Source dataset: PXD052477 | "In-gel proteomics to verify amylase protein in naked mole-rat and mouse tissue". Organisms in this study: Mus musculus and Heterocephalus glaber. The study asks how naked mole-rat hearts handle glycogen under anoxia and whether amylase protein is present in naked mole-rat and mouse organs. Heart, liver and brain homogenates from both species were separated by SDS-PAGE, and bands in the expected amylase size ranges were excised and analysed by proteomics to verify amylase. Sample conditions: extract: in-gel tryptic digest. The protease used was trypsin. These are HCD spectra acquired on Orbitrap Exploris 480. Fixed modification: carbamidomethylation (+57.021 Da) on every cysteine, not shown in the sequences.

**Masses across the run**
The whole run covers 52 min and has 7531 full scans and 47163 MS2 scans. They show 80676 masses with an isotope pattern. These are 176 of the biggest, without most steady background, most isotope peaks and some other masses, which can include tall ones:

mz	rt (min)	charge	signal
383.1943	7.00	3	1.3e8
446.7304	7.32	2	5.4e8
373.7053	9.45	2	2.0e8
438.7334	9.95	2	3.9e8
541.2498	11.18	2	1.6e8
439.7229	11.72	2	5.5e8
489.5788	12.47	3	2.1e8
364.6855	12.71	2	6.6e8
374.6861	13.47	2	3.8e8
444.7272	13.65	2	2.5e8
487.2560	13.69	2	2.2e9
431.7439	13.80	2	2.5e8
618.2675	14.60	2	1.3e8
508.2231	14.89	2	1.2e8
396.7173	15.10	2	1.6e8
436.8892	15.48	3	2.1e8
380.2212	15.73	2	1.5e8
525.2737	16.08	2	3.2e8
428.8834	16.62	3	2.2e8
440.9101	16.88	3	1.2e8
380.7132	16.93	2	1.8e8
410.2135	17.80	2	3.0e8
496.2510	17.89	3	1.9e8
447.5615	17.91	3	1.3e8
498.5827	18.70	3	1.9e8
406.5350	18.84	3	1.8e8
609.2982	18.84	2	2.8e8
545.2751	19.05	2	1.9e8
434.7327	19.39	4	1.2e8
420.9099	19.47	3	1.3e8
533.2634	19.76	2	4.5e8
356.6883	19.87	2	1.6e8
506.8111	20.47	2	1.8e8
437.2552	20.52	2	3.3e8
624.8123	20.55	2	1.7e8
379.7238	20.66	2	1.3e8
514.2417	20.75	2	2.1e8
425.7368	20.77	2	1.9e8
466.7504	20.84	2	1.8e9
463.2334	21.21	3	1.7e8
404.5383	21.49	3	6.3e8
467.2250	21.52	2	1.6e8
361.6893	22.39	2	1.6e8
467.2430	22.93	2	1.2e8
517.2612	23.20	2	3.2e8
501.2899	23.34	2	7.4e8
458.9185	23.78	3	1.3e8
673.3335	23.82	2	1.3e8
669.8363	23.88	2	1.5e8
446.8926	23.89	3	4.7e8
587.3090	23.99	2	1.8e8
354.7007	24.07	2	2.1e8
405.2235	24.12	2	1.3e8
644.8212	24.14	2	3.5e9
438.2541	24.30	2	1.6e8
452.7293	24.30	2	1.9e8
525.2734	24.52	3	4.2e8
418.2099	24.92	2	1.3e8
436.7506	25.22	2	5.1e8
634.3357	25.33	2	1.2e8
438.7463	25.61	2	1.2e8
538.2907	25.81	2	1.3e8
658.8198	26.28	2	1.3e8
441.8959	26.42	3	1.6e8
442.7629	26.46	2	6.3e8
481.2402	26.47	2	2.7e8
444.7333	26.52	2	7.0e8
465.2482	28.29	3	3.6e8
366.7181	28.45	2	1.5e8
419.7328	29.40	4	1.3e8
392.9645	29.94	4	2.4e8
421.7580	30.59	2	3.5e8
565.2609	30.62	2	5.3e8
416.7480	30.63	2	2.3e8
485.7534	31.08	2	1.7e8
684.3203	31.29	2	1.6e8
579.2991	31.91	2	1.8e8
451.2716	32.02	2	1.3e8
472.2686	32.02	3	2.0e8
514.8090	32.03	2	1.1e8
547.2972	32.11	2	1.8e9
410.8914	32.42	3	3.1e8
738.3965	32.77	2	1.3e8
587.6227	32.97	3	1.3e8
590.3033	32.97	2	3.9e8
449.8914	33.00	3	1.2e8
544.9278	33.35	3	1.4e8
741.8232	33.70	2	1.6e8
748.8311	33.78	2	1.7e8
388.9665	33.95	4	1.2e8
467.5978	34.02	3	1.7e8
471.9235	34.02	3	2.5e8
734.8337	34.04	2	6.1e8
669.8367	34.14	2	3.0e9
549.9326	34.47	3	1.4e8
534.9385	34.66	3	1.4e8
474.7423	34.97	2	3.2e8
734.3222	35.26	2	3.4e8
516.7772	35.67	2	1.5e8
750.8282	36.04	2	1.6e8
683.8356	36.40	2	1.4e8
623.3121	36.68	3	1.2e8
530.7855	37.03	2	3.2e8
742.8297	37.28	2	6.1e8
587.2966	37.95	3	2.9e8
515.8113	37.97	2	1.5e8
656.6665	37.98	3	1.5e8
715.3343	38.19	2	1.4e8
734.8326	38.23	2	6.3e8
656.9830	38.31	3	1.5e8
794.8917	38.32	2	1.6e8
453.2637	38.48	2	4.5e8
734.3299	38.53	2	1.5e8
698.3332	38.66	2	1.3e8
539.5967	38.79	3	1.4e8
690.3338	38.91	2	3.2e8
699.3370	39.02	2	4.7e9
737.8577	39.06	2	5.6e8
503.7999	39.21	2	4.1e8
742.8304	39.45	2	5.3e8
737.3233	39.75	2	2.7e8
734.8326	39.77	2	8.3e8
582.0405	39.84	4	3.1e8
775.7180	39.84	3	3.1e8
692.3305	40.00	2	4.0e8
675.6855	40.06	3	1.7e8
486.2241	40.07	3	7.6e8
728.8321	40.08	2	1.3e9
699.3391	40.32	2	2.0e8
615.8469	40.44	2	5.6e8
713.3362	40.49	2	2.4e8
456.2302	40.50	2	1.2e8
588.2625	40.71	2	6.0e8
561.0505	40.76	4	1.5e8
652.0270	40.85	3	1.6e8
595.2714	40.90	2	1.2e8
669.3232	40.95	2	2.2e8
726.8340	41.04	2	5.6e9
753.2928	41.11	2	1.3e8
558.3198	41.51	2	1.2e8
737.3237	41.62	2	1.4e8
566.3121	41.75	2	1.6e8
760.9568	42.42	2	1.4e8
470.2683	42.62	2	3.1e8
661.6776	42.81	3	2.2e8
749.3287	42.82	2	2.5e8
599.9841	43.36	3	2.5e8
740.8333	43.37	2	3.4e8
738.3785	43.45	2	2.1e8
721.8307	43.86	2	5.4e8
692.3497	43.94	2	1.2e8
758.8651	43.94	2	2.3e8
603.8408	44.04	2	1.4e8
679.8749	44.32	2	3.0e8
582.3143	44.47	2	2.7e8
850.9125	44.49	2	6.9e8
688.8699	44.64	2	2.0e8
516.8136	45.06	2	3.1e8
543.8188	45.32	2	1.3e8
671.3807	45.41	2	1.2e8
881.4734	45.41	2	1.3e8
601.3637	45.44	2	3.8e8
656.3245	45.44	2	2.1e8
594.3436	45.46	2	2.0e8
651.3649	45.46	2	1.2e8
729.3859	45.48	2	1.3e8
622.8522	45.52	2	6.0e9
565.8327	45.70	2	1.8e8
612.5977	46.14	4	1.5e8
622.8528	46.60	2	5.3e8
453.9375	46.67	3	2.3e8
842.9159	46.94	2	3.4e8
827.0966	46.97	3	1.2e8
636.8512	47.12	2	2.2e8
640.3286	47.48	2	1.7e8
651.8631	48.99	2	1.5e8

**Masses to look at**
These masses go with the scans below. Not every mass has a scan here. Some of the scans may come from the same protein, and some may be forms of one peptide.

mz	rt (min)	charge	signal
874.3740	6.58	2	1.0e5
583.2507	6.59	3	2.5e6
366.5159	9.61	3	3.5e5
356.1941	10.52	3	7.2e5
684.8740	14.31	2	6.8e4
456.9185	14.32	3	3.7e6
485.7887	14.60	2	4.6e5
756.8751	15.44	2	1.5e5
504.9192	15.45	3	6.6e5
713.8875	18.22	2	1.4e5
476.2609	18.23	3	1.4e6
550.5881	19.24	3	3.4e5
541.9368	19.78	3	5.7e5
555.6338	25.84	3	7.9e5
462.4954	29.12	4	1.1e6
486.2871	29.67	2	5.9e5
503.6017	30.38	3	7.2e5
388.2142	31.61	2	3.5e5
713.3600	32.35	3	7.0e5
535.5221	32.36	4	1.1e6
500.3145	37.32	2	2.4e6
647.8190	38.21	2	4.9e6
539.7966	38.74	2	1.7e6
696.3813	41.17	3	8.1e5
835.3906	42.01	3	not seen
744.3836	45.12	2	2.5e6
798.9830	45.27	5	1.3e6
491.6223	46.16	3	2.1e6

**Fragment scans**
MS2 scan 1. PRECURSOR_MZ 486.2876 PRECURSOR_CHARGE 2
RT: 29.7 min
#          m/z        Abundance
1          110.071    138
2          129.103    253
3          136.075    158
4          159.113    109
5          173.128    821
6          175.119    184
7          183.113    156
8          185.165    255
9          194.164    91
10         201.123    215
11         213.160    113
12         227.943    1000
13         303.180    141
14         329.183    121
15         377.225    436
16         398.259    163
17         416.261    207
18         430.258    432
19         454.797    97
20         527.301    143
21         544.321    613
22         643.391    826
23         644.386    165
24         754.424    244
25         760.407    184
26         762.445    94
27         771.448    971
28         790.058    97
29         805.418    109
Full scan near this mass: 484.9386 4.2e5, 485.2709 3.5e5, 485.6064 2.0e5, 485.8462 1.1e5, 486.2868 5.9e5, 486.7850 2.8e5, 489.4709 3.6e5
Matched peaks: 173.128: a2; 175.119: y1; 183.113: b2-H2O; 201.123: b2; 303.180: y2; 329.183: b3; 416.261: y3; 527.301: y4-NH3; 544.321: y4; 643.391: y5; 754.424: y6-NH3; 771.448: y6
Potential peptides:
#1 SLQVQLQR | firm
From: Phosphatidylinositol-3-phosphatase SAC1 (GW7_21452, G5ANN4, Heterocephalus glaber)

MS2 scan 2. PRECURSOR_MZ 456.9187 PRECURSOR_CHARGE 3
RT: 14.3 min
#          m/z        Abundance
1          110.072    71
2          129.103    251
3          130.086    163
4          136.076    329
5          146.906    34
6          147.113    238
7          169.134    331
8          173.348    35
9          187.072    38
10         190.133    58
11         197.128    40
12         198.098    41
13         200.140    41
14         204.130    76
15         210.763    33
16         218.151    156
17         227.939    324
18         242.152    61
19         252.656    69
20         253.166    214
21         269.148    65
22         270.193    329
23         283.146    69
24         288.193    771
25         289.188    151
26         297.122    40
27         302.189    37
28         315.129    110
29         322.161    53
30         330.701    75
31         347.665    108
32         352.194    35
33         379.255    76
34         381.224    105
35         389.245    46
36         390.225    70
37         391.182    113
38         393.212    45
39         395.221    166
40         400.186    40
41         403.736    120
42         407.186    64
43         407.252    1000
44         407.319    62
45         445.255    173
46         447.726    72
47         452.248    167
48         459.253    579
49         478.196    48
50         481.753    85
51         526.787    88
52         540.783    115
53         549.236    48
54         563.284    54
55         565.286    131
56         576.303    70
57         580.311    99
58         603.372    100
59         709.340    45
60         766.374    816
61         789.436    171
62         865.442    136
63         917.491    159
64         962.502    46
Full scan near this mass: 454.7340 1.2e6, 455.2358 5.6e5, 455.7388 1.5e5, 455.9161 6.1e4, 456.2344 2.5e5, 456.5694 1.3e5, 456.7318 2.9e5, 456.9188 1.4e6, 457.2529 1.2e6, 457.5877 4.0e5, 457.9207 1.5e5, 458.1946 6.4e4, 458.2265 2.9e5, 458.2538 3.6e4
Matched peaks: 110.072: Imm-H; 129.103: y1-H2O; 130.086: y1-NH3; 136.076: Imm-Y; 147.113: y1; 169.134: internal PV-CO; 187.072: internal GE; 197.128: internal PV; 200.140: y2-H2O; 204.130: b3^2; 218.151: y2; 252.656: b4^2; 253.166: b2-NH3; 270.193: b2; 289.188: y3; 297.122: internal GEQ-H2O; 302.189: b5^2; 315.129: internal GEQ; 330.701: b6^2; 379.255: a3; 389.245: b3-H2O; 390.225: b3-NH3; 395.221: b7^2; 407.252: b3; 452.248: y4; 459.253: b8^2; 478.196: internal GEQY; 481.753: y9^2; 540.783: b9^2; 563.284: y5-NH3; 576.303: b10^2; 580.311: y5; 603.372: b5; 766.374: y7; 789.436: b7; 865.442: y8; 917.491: b8; 962.502: y9
Potential peptides:
#1 LRHPVGEQYAAK | firm
From: Haloacid dehalogenase-like hydrolase domain-containing protein 3 (GW7_01013, G5B1Z6, Heterocephalus glaber)

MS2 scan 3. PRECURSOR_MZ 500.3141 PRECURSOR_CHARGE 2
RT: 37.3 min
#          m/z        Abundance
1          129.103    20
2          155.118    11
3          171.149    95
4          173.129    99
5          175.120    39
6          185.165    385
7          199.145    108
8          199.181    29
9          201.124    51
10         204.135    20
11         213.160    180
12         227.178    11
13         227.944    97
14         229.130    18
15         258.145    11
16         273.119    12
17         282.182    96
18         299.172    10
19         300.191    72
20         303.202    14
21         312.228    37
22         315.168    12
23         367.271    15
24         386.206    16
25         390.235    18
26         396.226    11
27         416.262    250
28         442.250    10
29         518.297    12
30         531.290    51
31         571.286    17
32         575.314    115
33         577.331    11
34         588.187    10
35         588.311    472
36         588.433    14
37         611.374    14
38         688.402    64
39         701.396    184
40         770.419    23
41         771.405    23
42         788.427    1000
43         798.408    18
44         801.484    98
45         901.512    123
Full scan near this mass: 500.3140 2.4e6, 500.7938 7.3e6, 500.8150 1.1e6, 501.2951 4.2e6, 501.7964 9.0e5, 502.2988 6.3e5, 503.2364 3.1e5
Matched peaks: 129.103: y1-H2O; 171.149: a2; 199.145: b2; 204.135: y2; 303.202: y3; 312.228: b3; 390.235: y4; 518.297: y6; 575.314: y7; 688.402: y8; 801.484: y9
Potential peptides:
#1 VVLLGGASVGK | good
From: Ras-related protein Rab-20 (Rab20, G5AZ46, Heterocephalus glaber)
Likely co-fragmented peptide: VLSIGDGIAR [z=2] - 175.120: y1; 213.160: b2; 300.191: b3; 416.262: y4; 531.290: y5; 588.311: y6; 701.396: y7; 788.427: y8; 901.512: y9

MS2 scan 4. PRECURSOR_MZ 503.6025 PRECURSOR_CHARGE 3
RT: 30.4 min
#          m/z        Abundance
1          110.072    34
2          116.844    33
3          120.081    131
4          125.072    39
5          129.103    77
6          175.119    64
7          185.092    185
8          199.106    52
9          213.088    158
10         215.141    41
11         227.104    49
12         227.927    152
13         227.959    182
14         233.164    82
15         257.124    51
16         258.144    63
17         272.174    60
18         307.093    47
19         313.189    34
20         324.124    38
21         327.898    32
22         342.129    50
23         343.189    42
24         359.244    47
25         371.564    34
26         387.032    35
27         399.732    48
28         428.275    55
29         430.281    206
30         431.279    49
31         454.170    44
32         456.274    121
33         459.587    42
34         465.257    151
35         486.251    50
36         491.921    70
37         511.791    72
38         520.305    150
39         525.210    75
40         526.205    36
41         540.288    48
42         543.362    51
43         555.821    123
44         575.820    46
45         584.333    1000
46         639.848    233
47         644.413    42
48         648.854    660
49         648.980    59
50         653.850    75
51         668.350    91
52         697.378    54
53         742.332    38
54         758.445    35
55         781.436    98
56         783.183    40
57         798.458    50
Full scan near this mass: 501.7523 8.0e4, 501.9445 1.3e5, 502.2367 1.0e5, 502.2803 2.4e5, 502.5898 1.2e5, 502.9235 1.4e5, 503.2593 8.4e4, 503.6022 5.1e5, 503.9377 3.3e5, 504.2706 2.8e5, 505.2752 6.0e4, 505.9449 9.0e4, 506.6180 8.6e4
Matched peaks: 175.119: y1; 185.092: a2; 199.106: internal PE-CO; 213.088: b2; 227.104: internal PE; 257.124: internal GAQ; 272.174: y2; 313.189: internal AQI; 324.124: b3-H2O; 342.129: b3; 343.189: y5^2; 399.732: y6^2; 428.275: y3; 456.274: y7^2; 465.257: y12^3; 511.791: y8-NH3^2; 520.305: y8^2; 540.288: y4-NH3; 555.821: y9^2; 575.820: y10-NH3^2; 584.333: y10^2; 639.848: y11-H2O^2; 648.854: y11^2; 668.350: y5-NH3; 697.378: y12^2; 781.436: y6-NH3; 798.458: y6
Potential peptides:
#1 DPEGAQILQERPR | good
From: Ubiquinone biosynthesis protein COQ4 homolog, mitochondrial (Coq4, A0AAX6PDD8, Heterocephalus glaber)

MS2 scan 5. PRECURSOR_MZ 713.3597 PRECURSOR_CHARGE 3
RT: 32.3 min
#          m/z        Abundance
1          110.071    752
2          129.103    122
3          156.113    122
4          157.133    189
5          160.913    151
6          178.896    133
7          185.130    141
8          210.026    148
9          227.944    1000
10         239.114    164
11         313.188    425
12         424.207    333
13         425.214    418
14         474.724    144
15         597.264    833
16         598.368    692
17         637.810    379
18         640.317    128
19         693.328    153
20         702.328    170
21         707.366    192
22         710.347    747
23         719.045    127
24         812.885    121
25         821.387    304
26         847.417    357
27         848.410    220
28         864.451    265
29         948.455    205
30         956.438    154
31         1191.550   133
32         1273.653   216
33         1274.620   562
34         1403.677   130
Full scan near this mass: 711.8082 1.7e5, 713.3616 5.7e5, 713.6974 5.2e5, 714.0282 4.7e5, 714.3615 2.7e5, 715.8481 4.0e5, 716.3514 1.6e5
Matched peaks: 110.071: Imm-H; 157.133: a2; 185.130: b2; 239.114: internal HT; 313.188: b3; 424.207: y7^2; 425.214: y3; 597.264: y5; 637.810: y12^2; 693.328: y6-NH3; 702.328: y13^2; 707.366: parent-H2O^3; 710.347: y6; 821.387: y15^2; 847.417: y7; 864.451: b8; 948.455: y8; 1273.653: b13-H2O; 1274.620: y12
Potential peptides:
#1 ALQLAHTEPASATHIGDSYR | firm
From: Haloacid dehalogenase-like hydrolase domain-containing protein 3 (GW7_01013, G5B1Z6, Heterocephalus glaber)

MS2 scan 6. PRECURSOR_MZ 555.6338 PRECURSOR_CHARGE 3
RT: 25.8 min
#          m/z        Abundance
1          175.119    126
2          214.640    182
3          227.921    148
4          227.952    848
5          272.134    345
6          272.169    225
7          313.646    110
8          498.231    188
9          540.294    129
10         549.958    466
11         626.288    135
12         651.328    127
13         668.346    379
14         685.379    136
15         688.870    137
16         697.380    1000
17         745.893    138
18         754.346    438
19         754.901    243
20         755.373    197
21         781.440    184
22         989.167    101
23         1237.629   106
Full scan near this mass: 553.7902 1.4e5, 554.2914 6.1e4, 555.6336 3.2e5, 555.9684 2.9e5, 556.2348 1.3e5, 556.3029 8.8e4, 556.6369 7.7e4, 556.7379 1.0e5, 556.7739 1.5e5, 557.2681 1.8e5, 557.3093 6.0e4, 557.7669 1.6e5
Relative to scan 4, this peptide measures about 156.09 Da heavier. The peaks in common include that scan's y1, y2 and y12^2. Shifted by that mass: that scan's b3 to 498.231 (b4 here).
Matched peaks: 175.119: y1; 214.640: y3^2; 272.134: b2; 272.169: y2; 313.646: b6^2; 498.231: b4; 540.294: y4-NH3; 549.958: parent-NH3^3; 626.288: b6; 668.346: y5-NH3; 685.379: y5; 688.870: y12-NH3^2; 697.380: y12^2; 745.893: b13^2; 754.346: b7; 754.901: y13^2; 781.440: y6-NH3; 1237.629: b11
Potential peptides:
#1 RDPEGAQILQERPR | firm
From: Ubiquinone biosynthesis protein COQ4 homolog, mitochondrial (Coq4, A0AAX6PDD8, Heterocephalus glaber)

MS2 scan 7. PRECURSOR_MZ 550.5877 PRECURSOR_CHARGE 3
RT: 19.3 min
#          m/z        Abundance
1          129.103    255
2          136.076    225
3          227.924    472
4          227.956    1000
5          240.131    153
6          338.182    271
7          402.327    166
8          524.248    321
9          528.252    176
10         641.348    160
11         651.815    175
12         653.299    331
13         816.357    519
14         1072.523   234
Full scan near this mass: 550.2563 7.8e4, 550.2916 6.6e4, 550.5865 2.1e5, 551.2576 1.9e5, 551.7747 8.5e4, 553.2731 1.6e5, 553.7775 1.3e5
Matched peaks: 136.076: Imm-Y; 338.182: y2; 524.248: y4; 528.252: y8-NH3^2; 651.815: y10^2; 653.299: y5; 816.357: y6; 1072.523: y8
Potential peptides:
#1 M[Oxidation]TVTEQKYEGEYR | good
From: ATP-binding cassette sub-family D member 3 (ABCD3, A0A0P6J3J1, Heterocephalus glaber)

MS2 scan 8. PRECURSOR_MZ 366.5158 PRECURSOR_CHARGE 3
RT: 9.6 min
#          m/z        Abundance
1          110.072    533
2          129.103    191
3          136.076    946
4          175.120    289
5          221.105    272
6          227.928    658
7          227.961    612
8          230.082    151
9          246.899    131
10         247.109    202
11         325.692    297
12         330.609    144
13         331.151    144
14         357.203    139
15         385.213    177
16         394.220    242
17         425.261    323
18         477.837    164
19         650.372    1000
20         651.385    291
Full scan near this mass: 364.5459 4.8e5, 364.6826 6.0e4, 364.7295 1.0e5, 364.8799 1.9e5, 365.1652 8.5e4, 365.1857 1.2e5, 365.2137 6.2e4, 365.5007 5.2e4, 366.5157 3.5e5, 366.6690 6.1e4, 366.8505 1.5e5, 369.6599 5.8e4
Matched peaks: 110.072: Imm-H; 136.076: Imm-Y; 175.120: y1; 247.109: b2-CH4SO; 325.692: y5^2; 394.220: y6^2; 425.261: y3; 650.372: y5
Potential peptides:
#1 YM[Oxidation]HPQHIR | fair
From: Malonyl-CoA-acyl carrier protein transacylase, mitochondrial (Mcat, A0AAX6P7I7, Heterocephalus glaber), if the peptide is right

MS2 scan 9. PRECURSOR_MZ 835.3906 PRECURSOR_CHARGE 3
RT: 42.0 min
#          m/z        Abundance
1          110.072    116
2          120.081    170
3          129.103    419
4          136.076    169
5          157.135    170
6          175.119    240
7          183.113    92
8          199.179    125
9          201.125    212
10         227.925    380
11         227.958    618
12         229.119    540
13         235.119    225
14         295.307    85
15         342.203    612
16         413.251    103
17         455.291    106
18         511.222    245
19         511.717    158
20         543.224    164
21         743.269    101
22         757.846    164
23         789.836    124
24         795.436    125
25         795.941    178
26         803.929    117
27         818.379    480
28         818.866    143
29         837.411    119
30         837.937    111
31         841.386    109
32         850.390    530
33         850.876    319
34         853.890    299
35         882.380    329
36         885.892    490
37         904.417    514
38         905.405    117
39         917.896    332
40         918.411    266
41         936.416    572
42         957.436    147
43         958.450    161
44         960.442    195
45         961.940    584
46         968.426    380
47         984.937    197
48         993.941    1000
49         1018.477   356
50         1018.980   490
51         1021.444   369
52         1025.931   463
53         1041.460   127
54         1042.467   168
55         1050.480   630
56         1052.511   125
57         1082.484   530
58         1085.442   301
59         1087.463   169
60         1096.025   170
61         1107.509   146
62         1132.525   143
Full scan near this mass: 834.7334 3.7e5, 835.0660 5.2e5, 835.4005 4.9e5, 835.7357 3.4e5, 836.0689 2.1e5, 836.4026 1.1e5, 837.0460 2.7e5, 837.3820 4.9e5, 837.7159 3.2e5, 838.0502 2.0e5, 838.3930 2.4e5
Matched peaks: no ion series assigned
Potential peptides: no confident match

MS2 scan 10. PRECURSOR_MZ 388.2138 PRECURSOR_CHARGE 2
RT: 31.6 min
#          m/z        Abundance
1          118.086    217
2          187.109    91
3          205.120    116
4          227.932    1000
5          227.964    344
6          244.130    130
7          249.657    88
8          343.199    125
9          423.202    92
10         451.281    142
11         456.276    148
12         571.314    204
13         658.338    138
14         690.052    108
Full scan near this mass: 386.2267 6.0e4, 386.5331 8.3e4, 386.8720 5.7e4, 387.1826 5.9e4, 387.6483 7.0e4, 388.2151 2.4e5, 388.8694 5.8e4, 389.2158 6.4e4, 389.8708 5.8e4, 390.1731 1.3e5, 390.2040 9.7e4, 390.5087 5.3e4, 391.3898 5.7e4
Matched peaks: 118.086: y1; 187.109: b2; 205.120: y2; 244.130: b3; 343.199: b4; 571.314: b6; 658.338: b7
Potential peptides:
#1 SVGVEVSV | firm
From: KN motif and ankyrin repeat domains 1 (Kank1, E9Q238, Mus musculus)

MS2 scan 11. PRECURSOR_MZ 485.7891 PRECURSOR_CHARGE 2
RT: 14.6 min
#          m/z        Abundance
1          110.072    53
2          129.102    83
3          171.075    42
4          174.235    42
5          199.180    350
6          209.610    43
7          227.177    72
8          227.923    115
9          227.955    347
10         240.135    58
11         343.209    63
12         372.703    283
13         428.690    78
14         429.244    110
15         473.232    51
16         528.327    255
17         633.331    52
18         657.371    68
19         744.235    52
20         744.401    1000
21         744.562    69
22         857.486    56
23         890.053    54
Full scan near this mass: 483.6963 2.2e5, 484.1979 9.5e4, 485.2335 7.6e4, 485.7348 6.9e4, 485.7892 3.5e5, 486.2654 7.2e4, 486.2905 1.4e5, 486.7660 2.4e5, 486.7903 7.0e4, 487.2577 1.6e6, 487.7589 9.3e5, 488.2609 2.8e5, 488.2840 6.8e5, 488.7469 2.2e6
Matched peaks: 199.180: a2; 227.177: b2; 343.209: y3; 372.703: y7^2; 429.244: y8^2; 528.327: y5; 657.371: y6; 744.401: y7; 857.486: y8
Potential peptides:
#1 LISEGKAPR | firm
From: formyltetrahydrofolate dehydrogenase (GW7_05868, G5B0V1, Heterocephalus glaber)

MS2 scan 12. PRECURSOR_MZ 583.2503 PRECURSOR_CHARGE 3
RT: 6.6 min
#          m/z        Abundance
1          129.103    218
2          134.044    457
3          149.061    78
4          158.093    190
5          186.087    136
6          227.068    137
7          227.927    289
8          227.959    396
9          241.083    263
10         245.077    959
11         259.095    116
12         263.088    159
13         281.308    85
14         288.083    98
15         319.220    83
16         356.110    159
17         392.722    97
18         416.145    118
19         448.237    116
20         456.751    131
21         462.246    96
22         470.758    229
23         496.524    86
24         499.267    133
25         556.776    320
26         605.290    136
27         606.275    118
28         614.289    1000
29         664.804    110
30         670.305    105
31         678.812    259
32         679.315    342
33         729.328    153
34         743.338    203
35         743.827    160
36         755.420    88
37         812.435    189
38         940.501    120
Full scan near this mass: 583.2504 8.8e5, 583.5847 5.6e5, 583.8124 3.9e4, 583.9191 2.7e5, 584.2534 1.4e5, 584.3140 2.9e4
Matched peaks: 134.044: y1; 158.093: a2; 186.087: b2; 241.083: internal EE-H2O; 245.077: y2-H2O; 259.095: internal EE; 263.088: y2; 288.083: internal GDD; 462.246: b11-NH3^2; 470.758: b11^2; 499.267: b12^2; 556.776: b13^2; 605.290: b14-H2O^2; 614.289: b14^2; 670.305: b15-NH3^2; 678.812: b15^2; 679.315: b15^2 13C; 743.338: b16^2; 812.435: b9; 940.501: b11
Potential peptides:
#1 NAKKGQGGAGAGDDEEED | firm
From: Small ribosomal subunit protein uS4 (Rps9, Q6ZWN5, Mus musculus)

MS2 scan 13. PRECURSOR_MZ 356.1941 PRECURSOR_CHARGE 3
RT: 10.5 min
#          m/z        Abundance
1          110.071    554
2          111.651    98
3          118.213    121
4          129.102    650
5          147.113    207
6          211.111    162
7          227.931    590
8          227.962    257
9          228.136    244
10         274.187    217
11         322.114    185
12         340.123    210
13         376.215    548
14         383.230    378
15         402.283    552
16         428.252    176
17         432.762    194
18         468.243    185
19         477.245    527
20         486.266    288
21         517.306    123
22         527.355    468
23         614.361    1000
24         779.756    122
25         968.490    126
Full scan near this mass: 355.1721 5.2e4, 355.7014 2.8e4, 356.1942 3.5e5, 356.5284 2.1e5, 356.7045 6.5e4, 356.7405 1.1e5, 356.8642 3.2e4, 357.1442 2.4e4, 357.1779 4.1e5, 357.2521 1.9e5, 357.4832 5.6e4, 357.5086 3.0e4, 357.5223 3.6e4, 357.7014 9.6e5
Matched peaks: 110.071: Imm-H; 129.102: y1-H2O; 147.113: y1; 322.114: internal SDH-H2O; 340.123: internal SDH; 376.215: y6^2; 402.283: y3; 468.243: y8-H2O^2; 477.245: y8^2; 517.306: y4; 614.361: y5
Potential peptides:
#1 LSDHPDVRK | firm
From: formyltetrahydrofolate dehydrogenase (GW7_05868, G5B0V1, Heterocephalus glaber)

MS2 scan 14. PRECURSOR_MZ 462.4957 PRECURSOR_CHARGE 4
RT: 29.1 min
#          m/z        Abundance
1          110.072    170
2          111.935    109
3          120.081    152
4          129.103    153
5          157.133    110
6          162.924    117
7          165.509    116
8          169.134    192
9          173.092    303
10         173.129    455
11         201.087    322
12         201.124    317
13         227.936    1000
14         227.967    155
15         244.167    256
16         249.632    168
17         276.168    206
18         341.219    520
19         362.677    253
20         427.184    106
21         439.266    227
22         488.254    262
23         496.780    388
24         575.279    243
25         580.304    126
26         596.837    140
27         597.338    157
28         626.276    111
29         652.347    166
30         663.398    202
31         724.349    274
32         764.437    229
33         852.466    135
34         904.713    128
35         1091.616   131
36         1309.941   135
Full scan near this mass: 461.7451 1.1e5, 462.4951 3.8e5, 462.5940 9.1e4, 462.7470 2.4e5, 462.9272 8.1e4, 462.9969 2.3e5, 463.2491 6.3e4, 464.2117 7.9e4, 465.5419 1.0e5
Matched peaks: 110.072: Imm-H; 129.103: y1-H2O; 173.092: a2; 201.087: b2; 244.167: y2; 341.219: y3; 427.184: b4; 439.266: y8^2; 496.780: y9^2; 596.837: y11^2; 597.338: y11^2 13C; 652.347: y12-H2O^2; 663.398: y6; 764.437: y7; 1091.616: y10
Potential peptides:
#1 AEEPVETVDLTGHKPPK | firm
From: Ras-related protein Rab-20 (Rab20, G5AZ46, Heterocephalus glaber)

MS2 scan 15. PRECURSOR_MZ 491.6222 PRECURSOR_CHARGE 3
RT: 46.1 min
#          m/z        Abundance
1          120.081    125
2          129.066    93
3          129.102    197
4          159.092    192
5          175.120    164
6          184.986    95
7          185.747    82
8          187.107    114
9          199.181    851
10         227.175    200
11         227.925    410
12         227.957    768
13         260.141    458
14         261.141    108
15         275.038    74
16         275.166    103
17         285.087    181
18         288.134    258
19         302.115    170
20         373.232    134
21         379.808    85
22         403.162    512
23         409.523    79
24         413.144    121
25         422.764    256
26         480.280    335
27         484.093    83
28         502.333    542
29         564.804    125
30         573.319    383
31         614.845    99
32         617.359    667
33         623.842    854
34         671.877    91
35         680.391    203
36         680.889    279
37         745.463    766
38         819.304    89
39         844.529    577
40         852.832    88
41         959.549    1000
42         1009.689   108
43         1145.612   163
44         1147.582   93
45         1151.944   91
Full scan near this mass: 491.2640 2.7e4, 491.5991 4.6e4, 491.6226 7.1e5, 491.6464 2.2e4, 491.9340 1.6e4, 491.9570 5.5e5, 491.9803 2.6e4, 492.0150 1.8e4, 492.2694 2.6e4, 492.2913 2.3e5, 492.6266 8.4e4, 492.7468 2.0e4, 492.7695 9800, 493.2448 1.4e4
Matched peaks: 159.092: Imm-W; 175.120: y1; 199.181: a2; 227.175: b2; 260.141: internal TW-CO; 288.134: internal TW; 302.115: internal WD; 373.232: y6^2; 403.162: internal TWD; 422.764: y7^2; 480.280: y8^2; 502.333: y4; 564.804: y9-NH3^2; 573.319: y9^2; 614.845: y10-H2O^2; 617.359: y5; 623.842: y10^2; 671.877: y11-NH3^2; 680.391: y11^2; 680.889: y11^2 13C; 745.463: y6; 844.529: y7; 959.549: y8; 1145.612: y9
Potential peptides:
#1 LLTWDVKDTLIR | firm
From: Haloacid dehalogenase-like hydrolase domain-containing protein 3 (GW7_01013, G5B1Z6, Heterocephalus glaber)

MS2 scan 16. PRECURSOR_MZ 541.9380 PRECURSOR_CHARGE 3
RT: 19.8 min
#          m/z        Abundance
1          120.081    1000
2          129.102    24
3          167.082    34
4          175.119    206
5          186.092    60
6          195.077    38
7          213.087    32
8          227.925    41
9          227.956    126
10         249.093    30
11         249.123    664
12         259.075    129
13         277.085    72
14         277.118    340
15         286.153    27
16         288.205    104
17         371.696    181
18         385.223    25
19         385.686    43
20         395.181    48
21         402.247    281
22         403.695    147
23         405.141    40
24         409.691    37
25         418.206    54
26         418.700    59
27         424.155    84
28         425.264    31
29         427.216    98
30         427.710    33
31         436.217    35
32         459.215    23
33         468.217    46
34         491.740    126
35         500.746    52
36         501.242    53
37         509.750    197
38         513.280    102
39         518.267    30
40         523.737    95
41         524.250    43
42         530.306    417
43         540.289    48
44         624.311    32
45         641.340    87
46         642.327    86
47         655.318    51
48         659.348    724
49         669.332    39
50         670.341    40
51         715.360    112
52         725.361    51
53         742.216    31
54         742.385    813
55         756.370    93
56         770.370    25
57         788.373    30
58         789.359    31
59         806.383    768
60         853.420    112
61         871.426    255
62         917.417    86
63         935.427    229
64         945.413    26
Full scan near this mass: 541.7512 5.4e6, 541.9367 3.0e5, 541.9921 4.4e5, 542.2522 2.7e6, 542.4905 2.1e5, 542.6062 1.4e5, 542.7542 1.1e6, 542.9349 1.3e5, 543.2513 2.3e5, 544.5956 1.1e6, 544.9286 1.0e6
Matched peaks: no ion series assigned
Potential peptides: unassigned
Seems to contain ions of: FEM[Oxidation]EQNLR [z=2] - 175.119: y1; 277.118: b2; 288.205: y2; 402.247: y3; 424.155: b3; 530.306: y4; 659.348: y5; 806.383: y6; 935.427: y7

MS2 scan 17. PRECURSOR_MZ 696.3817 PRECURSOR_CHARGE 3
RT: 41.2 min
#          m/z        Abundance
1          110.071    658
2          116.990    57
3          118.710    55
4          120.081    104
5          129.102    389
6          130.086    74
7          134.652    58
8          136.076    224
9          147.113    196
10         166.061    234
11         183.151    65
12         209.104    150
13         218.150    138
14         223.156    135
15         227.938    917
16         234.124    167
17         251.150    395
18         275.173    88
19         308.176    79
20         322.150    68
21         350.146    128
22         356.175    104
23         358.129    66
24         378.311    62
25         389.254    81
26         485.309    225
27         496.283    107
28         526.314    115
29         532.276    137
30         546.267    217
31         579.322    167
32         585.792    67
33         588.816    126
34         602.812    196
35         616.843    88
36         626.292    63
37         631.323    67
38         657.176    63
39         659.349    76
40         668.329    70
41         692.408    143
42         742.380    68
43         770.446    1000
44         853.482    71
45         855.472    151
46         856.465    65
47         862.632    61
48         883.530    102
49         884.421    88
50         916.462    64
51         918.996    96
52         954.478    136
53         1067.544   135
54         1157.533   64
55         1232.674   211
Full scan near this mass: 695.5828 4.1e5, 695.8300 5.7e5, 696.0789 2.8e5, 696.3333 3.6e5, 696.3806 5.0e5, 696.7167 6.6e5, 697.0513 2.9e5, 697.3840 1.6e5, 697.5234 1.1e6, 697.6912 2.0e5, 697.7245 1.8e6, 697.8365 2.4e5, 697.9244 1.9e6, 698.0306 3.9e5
Matched peaks: 110.071: Imm-H; 129.102: y1-H2O; 130.086: y1-NH3; 136.076: Imm-Y; 147.113: y1; 223.156: a2; 251.150: b2; 275.173: y2; 308.176: b3; 350.146: internal PDH; 485.309: y4; 579.322: b6; 602.812: b11^2; 616.843: y11^2; 659.349: b12^2; 692.408: b7; 770.446: y7; 855.472: b8; 883.530: y8; 918.996: y17^2; 1067.544: b10; 1232.674: y11
Potential peptides:
#1 IHGASLLYPDHIPTSPLQK | firm
From: Ubiquinone biosynthesis protein COQ4 homolog, mitochondrial (Coq4, A0AAX6PDD8, Heterocephalus glaber)

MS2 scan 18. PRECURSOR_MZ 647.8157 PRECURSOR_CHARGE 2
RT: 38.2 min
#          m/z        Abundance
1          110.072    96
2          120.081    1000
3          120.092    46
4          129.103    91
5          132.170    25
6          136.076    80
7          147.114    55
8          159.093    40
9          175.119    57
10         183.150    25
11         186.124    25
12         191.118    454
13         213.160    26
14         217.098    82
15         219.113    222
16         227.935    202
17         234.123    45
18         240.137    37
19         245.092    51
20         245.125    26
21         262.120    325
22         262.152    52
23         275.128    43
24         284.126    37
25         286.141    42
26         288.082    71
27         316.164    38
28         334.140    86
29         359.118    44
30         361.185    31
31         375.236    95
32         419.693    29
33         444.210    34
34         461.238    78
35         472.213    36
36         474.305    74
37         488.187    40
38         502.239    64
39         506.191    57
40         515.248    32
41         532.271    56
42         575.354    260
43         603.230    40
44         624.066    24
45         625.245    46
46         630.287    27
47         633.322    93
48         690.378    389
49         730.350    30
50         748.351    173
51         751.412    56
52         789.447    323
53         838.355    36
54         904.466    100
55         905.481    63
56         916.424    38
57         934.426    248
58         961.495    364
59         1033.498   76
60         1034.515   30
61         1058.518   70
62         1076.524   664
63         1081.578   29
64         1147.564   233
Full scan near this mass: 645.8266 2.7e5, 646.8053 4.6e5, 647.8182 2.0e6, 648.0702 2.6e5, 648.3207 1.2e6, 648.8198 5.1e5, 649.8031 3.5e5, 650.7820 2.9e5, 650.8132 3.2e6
Matched peaks: 120.081: Imm-F; 175.119: y1; 191.118: a2; 213.160: internal VL; 219.113: b2; 245.125: y2-NH3; 262.152: y2; 288.082: internal DGD; 334.140: b3; 359.118: internal ADGD; 375.236: y3; 474.305: y4; 488.187: b5-H2O; 506.191: b5; 575.354: y5; 690.378: y6; 789.447: y7; 904.466: y8; 961.495: y9; 1033.498: b10; 1058.518: y10-H2O; 1076.524: y10; 1147.564: y11
Potential peptides:
#1 FADGDVDTVLSR | firm
From: formyltetrahydrofolate dehydrogenase (GW7_05868, G5B0V1, Heterocephalus glaber)

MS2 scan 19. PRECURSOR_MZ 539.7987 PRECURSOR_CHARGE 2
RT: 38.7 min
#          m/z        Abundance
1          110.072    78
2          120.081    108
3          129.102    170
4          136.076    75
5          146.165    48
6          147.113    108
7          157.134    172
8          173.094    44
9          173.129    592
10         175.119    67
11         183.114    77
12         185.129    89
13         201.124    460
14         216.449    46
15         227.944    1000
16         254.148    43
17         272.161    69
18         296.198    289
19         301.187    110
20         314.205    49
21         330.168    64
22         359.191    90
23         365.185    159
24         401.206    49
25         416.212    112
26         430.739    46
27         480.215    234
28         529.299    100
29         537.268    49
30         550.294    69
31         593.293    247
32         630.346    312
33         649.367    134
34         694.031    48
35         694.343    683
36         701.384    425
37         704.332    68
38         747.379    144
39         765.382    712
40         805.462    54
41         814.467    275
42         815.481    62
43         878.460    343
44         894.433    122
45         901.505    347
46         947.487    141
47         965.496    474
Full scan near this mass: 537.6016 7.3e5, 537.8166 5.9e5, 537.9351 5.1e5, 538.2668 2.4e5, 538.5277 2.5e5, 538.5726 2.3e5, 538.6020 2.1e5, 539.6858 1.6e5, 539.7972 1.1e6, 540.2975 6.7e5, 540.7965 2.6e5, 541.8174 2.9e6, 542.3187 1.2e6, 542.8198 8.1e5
Matched peaks: 129.102: y1-H2O; 147.113: y1; 157.134: internal LA-CO; 173.094: internal AT; 173.129: a2; 183.114: b2-H2O; 185.129: internal LA; 201.124: b2; 254.148: internal SLA-H2O; 272.161: internal SLA; 296.198: b3-H2O; 301.187: y3-CH4SO; 314.205: b3; 330.168: internal TLD; 365.185: y3; 401.206: internal ATLD; 416.212: y4-CH4SO; 430.739: y8-H2O^2; 480.215: y4; 529.299: y5-CH4SO; 593.293: y5; 630.346: y6-CH4SO; 694.343: y6; 701.384: y7-CH4SO; 747.379: y7-H2O; 765.382: y7; 814.467: y8-CH4SO; 878.460: y8; 901.505: y9-CH4SO; 947.487: y9-H2O; 965.496: y9
Potential peptides:
#1 ISLATLDM[Oxidation]AK | good
From: Ubiquinone biosynthesis protein COQ4 homolog, mitochondrial (Coq4, A0AAX6PDD8, Heterocephalus glaber)

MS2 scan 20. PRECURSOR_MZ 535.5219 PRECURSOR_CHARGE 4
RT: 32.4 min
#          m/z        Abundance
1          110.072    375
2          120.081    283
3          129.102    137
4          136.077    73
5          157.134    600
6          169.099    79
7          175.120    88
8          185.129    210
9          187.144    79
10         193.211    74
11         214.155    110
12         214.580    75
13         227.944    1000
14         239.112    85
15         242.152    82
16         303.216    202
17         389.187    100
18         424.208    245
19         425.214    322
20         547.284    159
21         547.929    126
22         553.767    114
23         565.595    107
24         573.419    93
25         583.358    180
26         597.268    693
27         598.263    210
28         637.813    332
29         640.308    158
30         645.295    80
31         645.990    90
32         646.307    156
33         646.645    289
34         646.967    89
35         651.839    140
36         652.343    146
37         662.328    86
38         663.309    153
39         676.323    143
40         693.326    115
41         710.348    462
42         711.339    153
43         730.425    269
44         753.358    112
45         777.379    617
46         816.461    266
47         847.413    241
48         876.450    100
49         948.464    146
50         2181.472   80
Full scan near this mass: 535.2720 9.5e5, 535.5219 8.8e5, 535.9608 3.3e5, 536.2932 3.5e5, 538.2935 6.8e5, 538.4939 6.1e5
Matched peaks: 110.072: Imm-H; 136.077: Imm-Y; 157.134: a2; 169.099: internal PA; 175.120: y1; 185.129: b2; 214.155: internal LQ-CO; 242.152: internal LQ; 424.208: y7^2; 425.214: y3; 547.929: y15^3; 553.767: y10^2; 597.268: y5; 637.813: y12^2; 693.326: y6-NH3; 710.348: y6; 847.413: y7; 948.464: y8
Potential peptides:
#1 ALQLAHTEPASATHIGDSYR at M+1 | firm
From: Haloacid dehalogenase-like hydrolase domain-containing protein 3 (GW7_01013, G5B1Z6, Heterocephalus glaber)

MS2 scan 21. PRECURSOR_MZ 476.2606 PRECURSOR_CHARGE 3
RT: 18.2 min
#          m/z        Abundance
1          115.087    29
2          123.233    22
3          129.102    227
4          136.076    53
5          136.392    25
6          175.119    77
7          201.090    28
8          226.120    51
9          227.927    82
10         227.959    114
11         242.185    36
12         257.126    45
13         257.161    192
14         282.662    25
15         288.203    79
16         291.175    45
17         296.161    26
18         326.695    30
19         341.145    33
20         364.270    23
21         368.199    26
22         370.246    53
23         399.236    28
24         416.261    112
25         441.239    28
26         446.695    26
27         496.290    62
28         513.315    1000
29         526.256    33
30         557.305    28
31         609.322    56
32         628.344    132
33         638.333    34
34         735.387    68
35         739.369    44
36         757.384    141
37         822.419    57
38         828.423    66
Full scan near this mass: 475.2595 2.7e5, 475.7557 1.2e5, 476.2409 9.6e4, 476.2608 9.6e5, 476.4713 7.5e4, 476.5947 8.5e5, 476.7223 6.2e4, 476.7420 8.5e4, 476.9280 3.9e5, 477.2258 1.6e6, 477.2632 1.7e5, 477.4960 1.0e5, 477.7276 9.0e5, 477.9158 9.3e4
Matched peaks: 175.119: y1; 226.120: internal PQ; 242.185: b2; 257.126: internal QQ; 257.161: y4^2; 288.203: y2; 291.175: b5-H2O^2; 326.695: b6-H2O^2; 341.145: internal DPQ; 370.246: b3; 399.236: y3-NH3; 416.261: y3; 496.290: y4-NH3; 513.315: y4; 628.344: y5; 739.369: y6-H2O; 757.384: y6; 828.423: y7
Potential peptides:
#1 LKQQTAEDPQLR | firm
From: Ras-related protein Rab-23 (Rab23, G5AKH5, Heterocephalus glaber)

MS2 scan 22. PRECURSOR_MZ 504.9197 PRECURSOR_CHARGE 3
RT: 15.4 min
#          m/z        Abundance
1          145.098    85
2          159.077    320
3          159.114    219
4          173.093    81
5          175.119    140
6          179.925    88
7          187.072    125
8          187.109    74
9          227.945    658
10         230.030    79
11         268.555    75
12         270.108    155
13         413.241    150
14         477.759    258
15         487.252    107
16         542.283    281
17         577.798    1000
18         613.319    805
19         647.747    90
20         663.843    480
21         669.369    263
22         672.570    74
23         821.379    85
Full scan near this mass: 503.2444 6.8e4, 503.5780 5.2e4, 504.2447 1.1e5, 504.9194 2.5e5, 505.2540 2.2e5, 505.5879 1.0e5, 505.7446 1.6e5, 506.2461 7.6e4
Matched peaks: 145.098: internal AT-CO; 159.077: a2; 173.093: internal AT; 175.119: y1; 187.072: b2; 270.108: b3-H2O; 413.241: y8^2; 477.759: y9^2; 542.283: y10^2; 577.798: y11^2; 613.319: y12^2; 663.843: y13^2; 669.369: y7
Potential peptides:
#1 DATAAEERPSAAPAR | firm
From: Malonyl-CoA-acyl carrier protein transacylase, mitochondrial (Mcat, A0AAX6P7I7, Heterocephalus glaber)

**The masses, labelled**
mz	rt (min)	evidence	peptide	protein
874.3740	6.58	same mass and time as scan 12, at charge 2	NAKKGQGGAGAGDDEEED	Rps9
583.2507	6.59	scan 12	NAKKGQGGAGAGDDEEED	Rps9
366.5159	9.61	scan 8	YM[Oxidation]HPQHIR (uncertain)	Mcat, if the peptide is right
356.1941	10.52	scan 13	LSDHPDVRK	formyltetrahydrofolate dehydrogenase (G5B0V1)
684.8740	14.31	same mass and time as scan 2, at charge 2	LRHPVGEQYAAK	Haloacid dehalogenase-like hydrolase domain-containing protein 3 (G5B1Z6)
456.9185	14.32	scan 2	LRHPVGEQYAAK	Haloacid dehalogenase-like hydrolase domain-containing protein 3 (G5B1Z6)
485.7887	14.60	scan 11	LISEGKAPR	formyltetrahydrofolate dehydrogenase (G5B0V1)
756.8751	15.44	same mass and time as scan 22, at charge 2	DATAAEERPSAAPAR	Mcat
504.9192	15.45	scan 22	DATAAEERPSAAPAR	Mcat
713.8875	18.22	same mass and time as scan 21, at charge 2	LKQQTAEDPQLR	Rab23
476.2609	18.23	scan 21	LKQQTAEDPQLR	Rab23
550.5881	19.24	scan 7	M[Oxidation]TVTEQKYEGEYR	ABCD3
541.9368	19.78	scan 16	no label	-
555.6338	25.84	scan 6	RDPEGAQILQERPR	Coq4
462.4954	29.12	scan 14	AEEPVETVDLTGHKPPK	Rab20
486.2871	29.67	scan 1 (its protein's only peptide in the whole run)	SLQVQLQR	Phosphatidylinositol-3-phosphatase SAC1 (G5ANN4) (rests on one peptide)
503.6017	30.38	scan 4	DPEGAQILQERPR	Coq4
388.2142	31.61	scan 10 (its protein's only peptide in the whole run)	SVGVEVSV	Kank1 (rests on one peptide)
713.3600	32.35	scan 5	ALQLAHTEPASATHIGDSYR	Haloacid dehalogenase-like hydrolase domain-containing protein 3 (G5B1Z6)
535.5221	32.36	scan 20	ALQLAHTEPASATHIGDSYR at M+1	Haloacid dehalogenase-like hydrolase domain-containing protein 3 (G5B1Z6)
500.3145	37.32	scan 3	VVLLGGASVGK	Rab20
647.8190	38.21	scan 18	FADGDVDTVLSR	formyltetrahydrofolate dehydrogenase (G5B0V1)
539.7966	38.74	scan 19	ISLATLDM[Oxidation]AK	Coq4
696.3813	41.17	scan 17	IHGASLLYPDHIPTSPLQK	Coq4
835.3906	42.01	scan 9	no label	-
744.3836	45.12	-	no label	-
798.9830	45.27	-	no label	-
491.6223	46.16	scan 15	LLTWDVKDTLIR	Haloacid dehalogenase-like hydrolase domain-containing protein 3 (G5B1Z6)

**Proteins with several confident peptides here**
- Scans 2, 5, 15 and 20: 3 peptides of Haloacid dehalogenase-like hydrolase domain-containing protein 3 (GW7_01013, G5B1Z6, Heterocephalus glaber). These scans cover residues 164-187 and 331-350 of its 404 residues.
- Scans 3 and 14: 2 peptides of Ras-related protein Rab-20 (Rab20, G5AZ46, Heterocephalus glaber). These scans cover residues 8-18 and 206-222 of its 230 residues.
- Scans 4, 6, 17 and 19: 4 peptides of Ubiquinone biosynthesis protein COQ4 homolog, mitochondrial (Coq4, A0AAX6PDD8, Heterocephalus glaber). These scans cover residues 73-91 and 133-156 of its 307 residues.
- Scans 11, 13 and 18: 3 peptides of formyltetrahydrofolate dehydrogenase (GW7_05868, G5B0V1, Heterocephalus glaber). These scans cover residues 184-192, 639-647 and 817-828 of its 904 residues.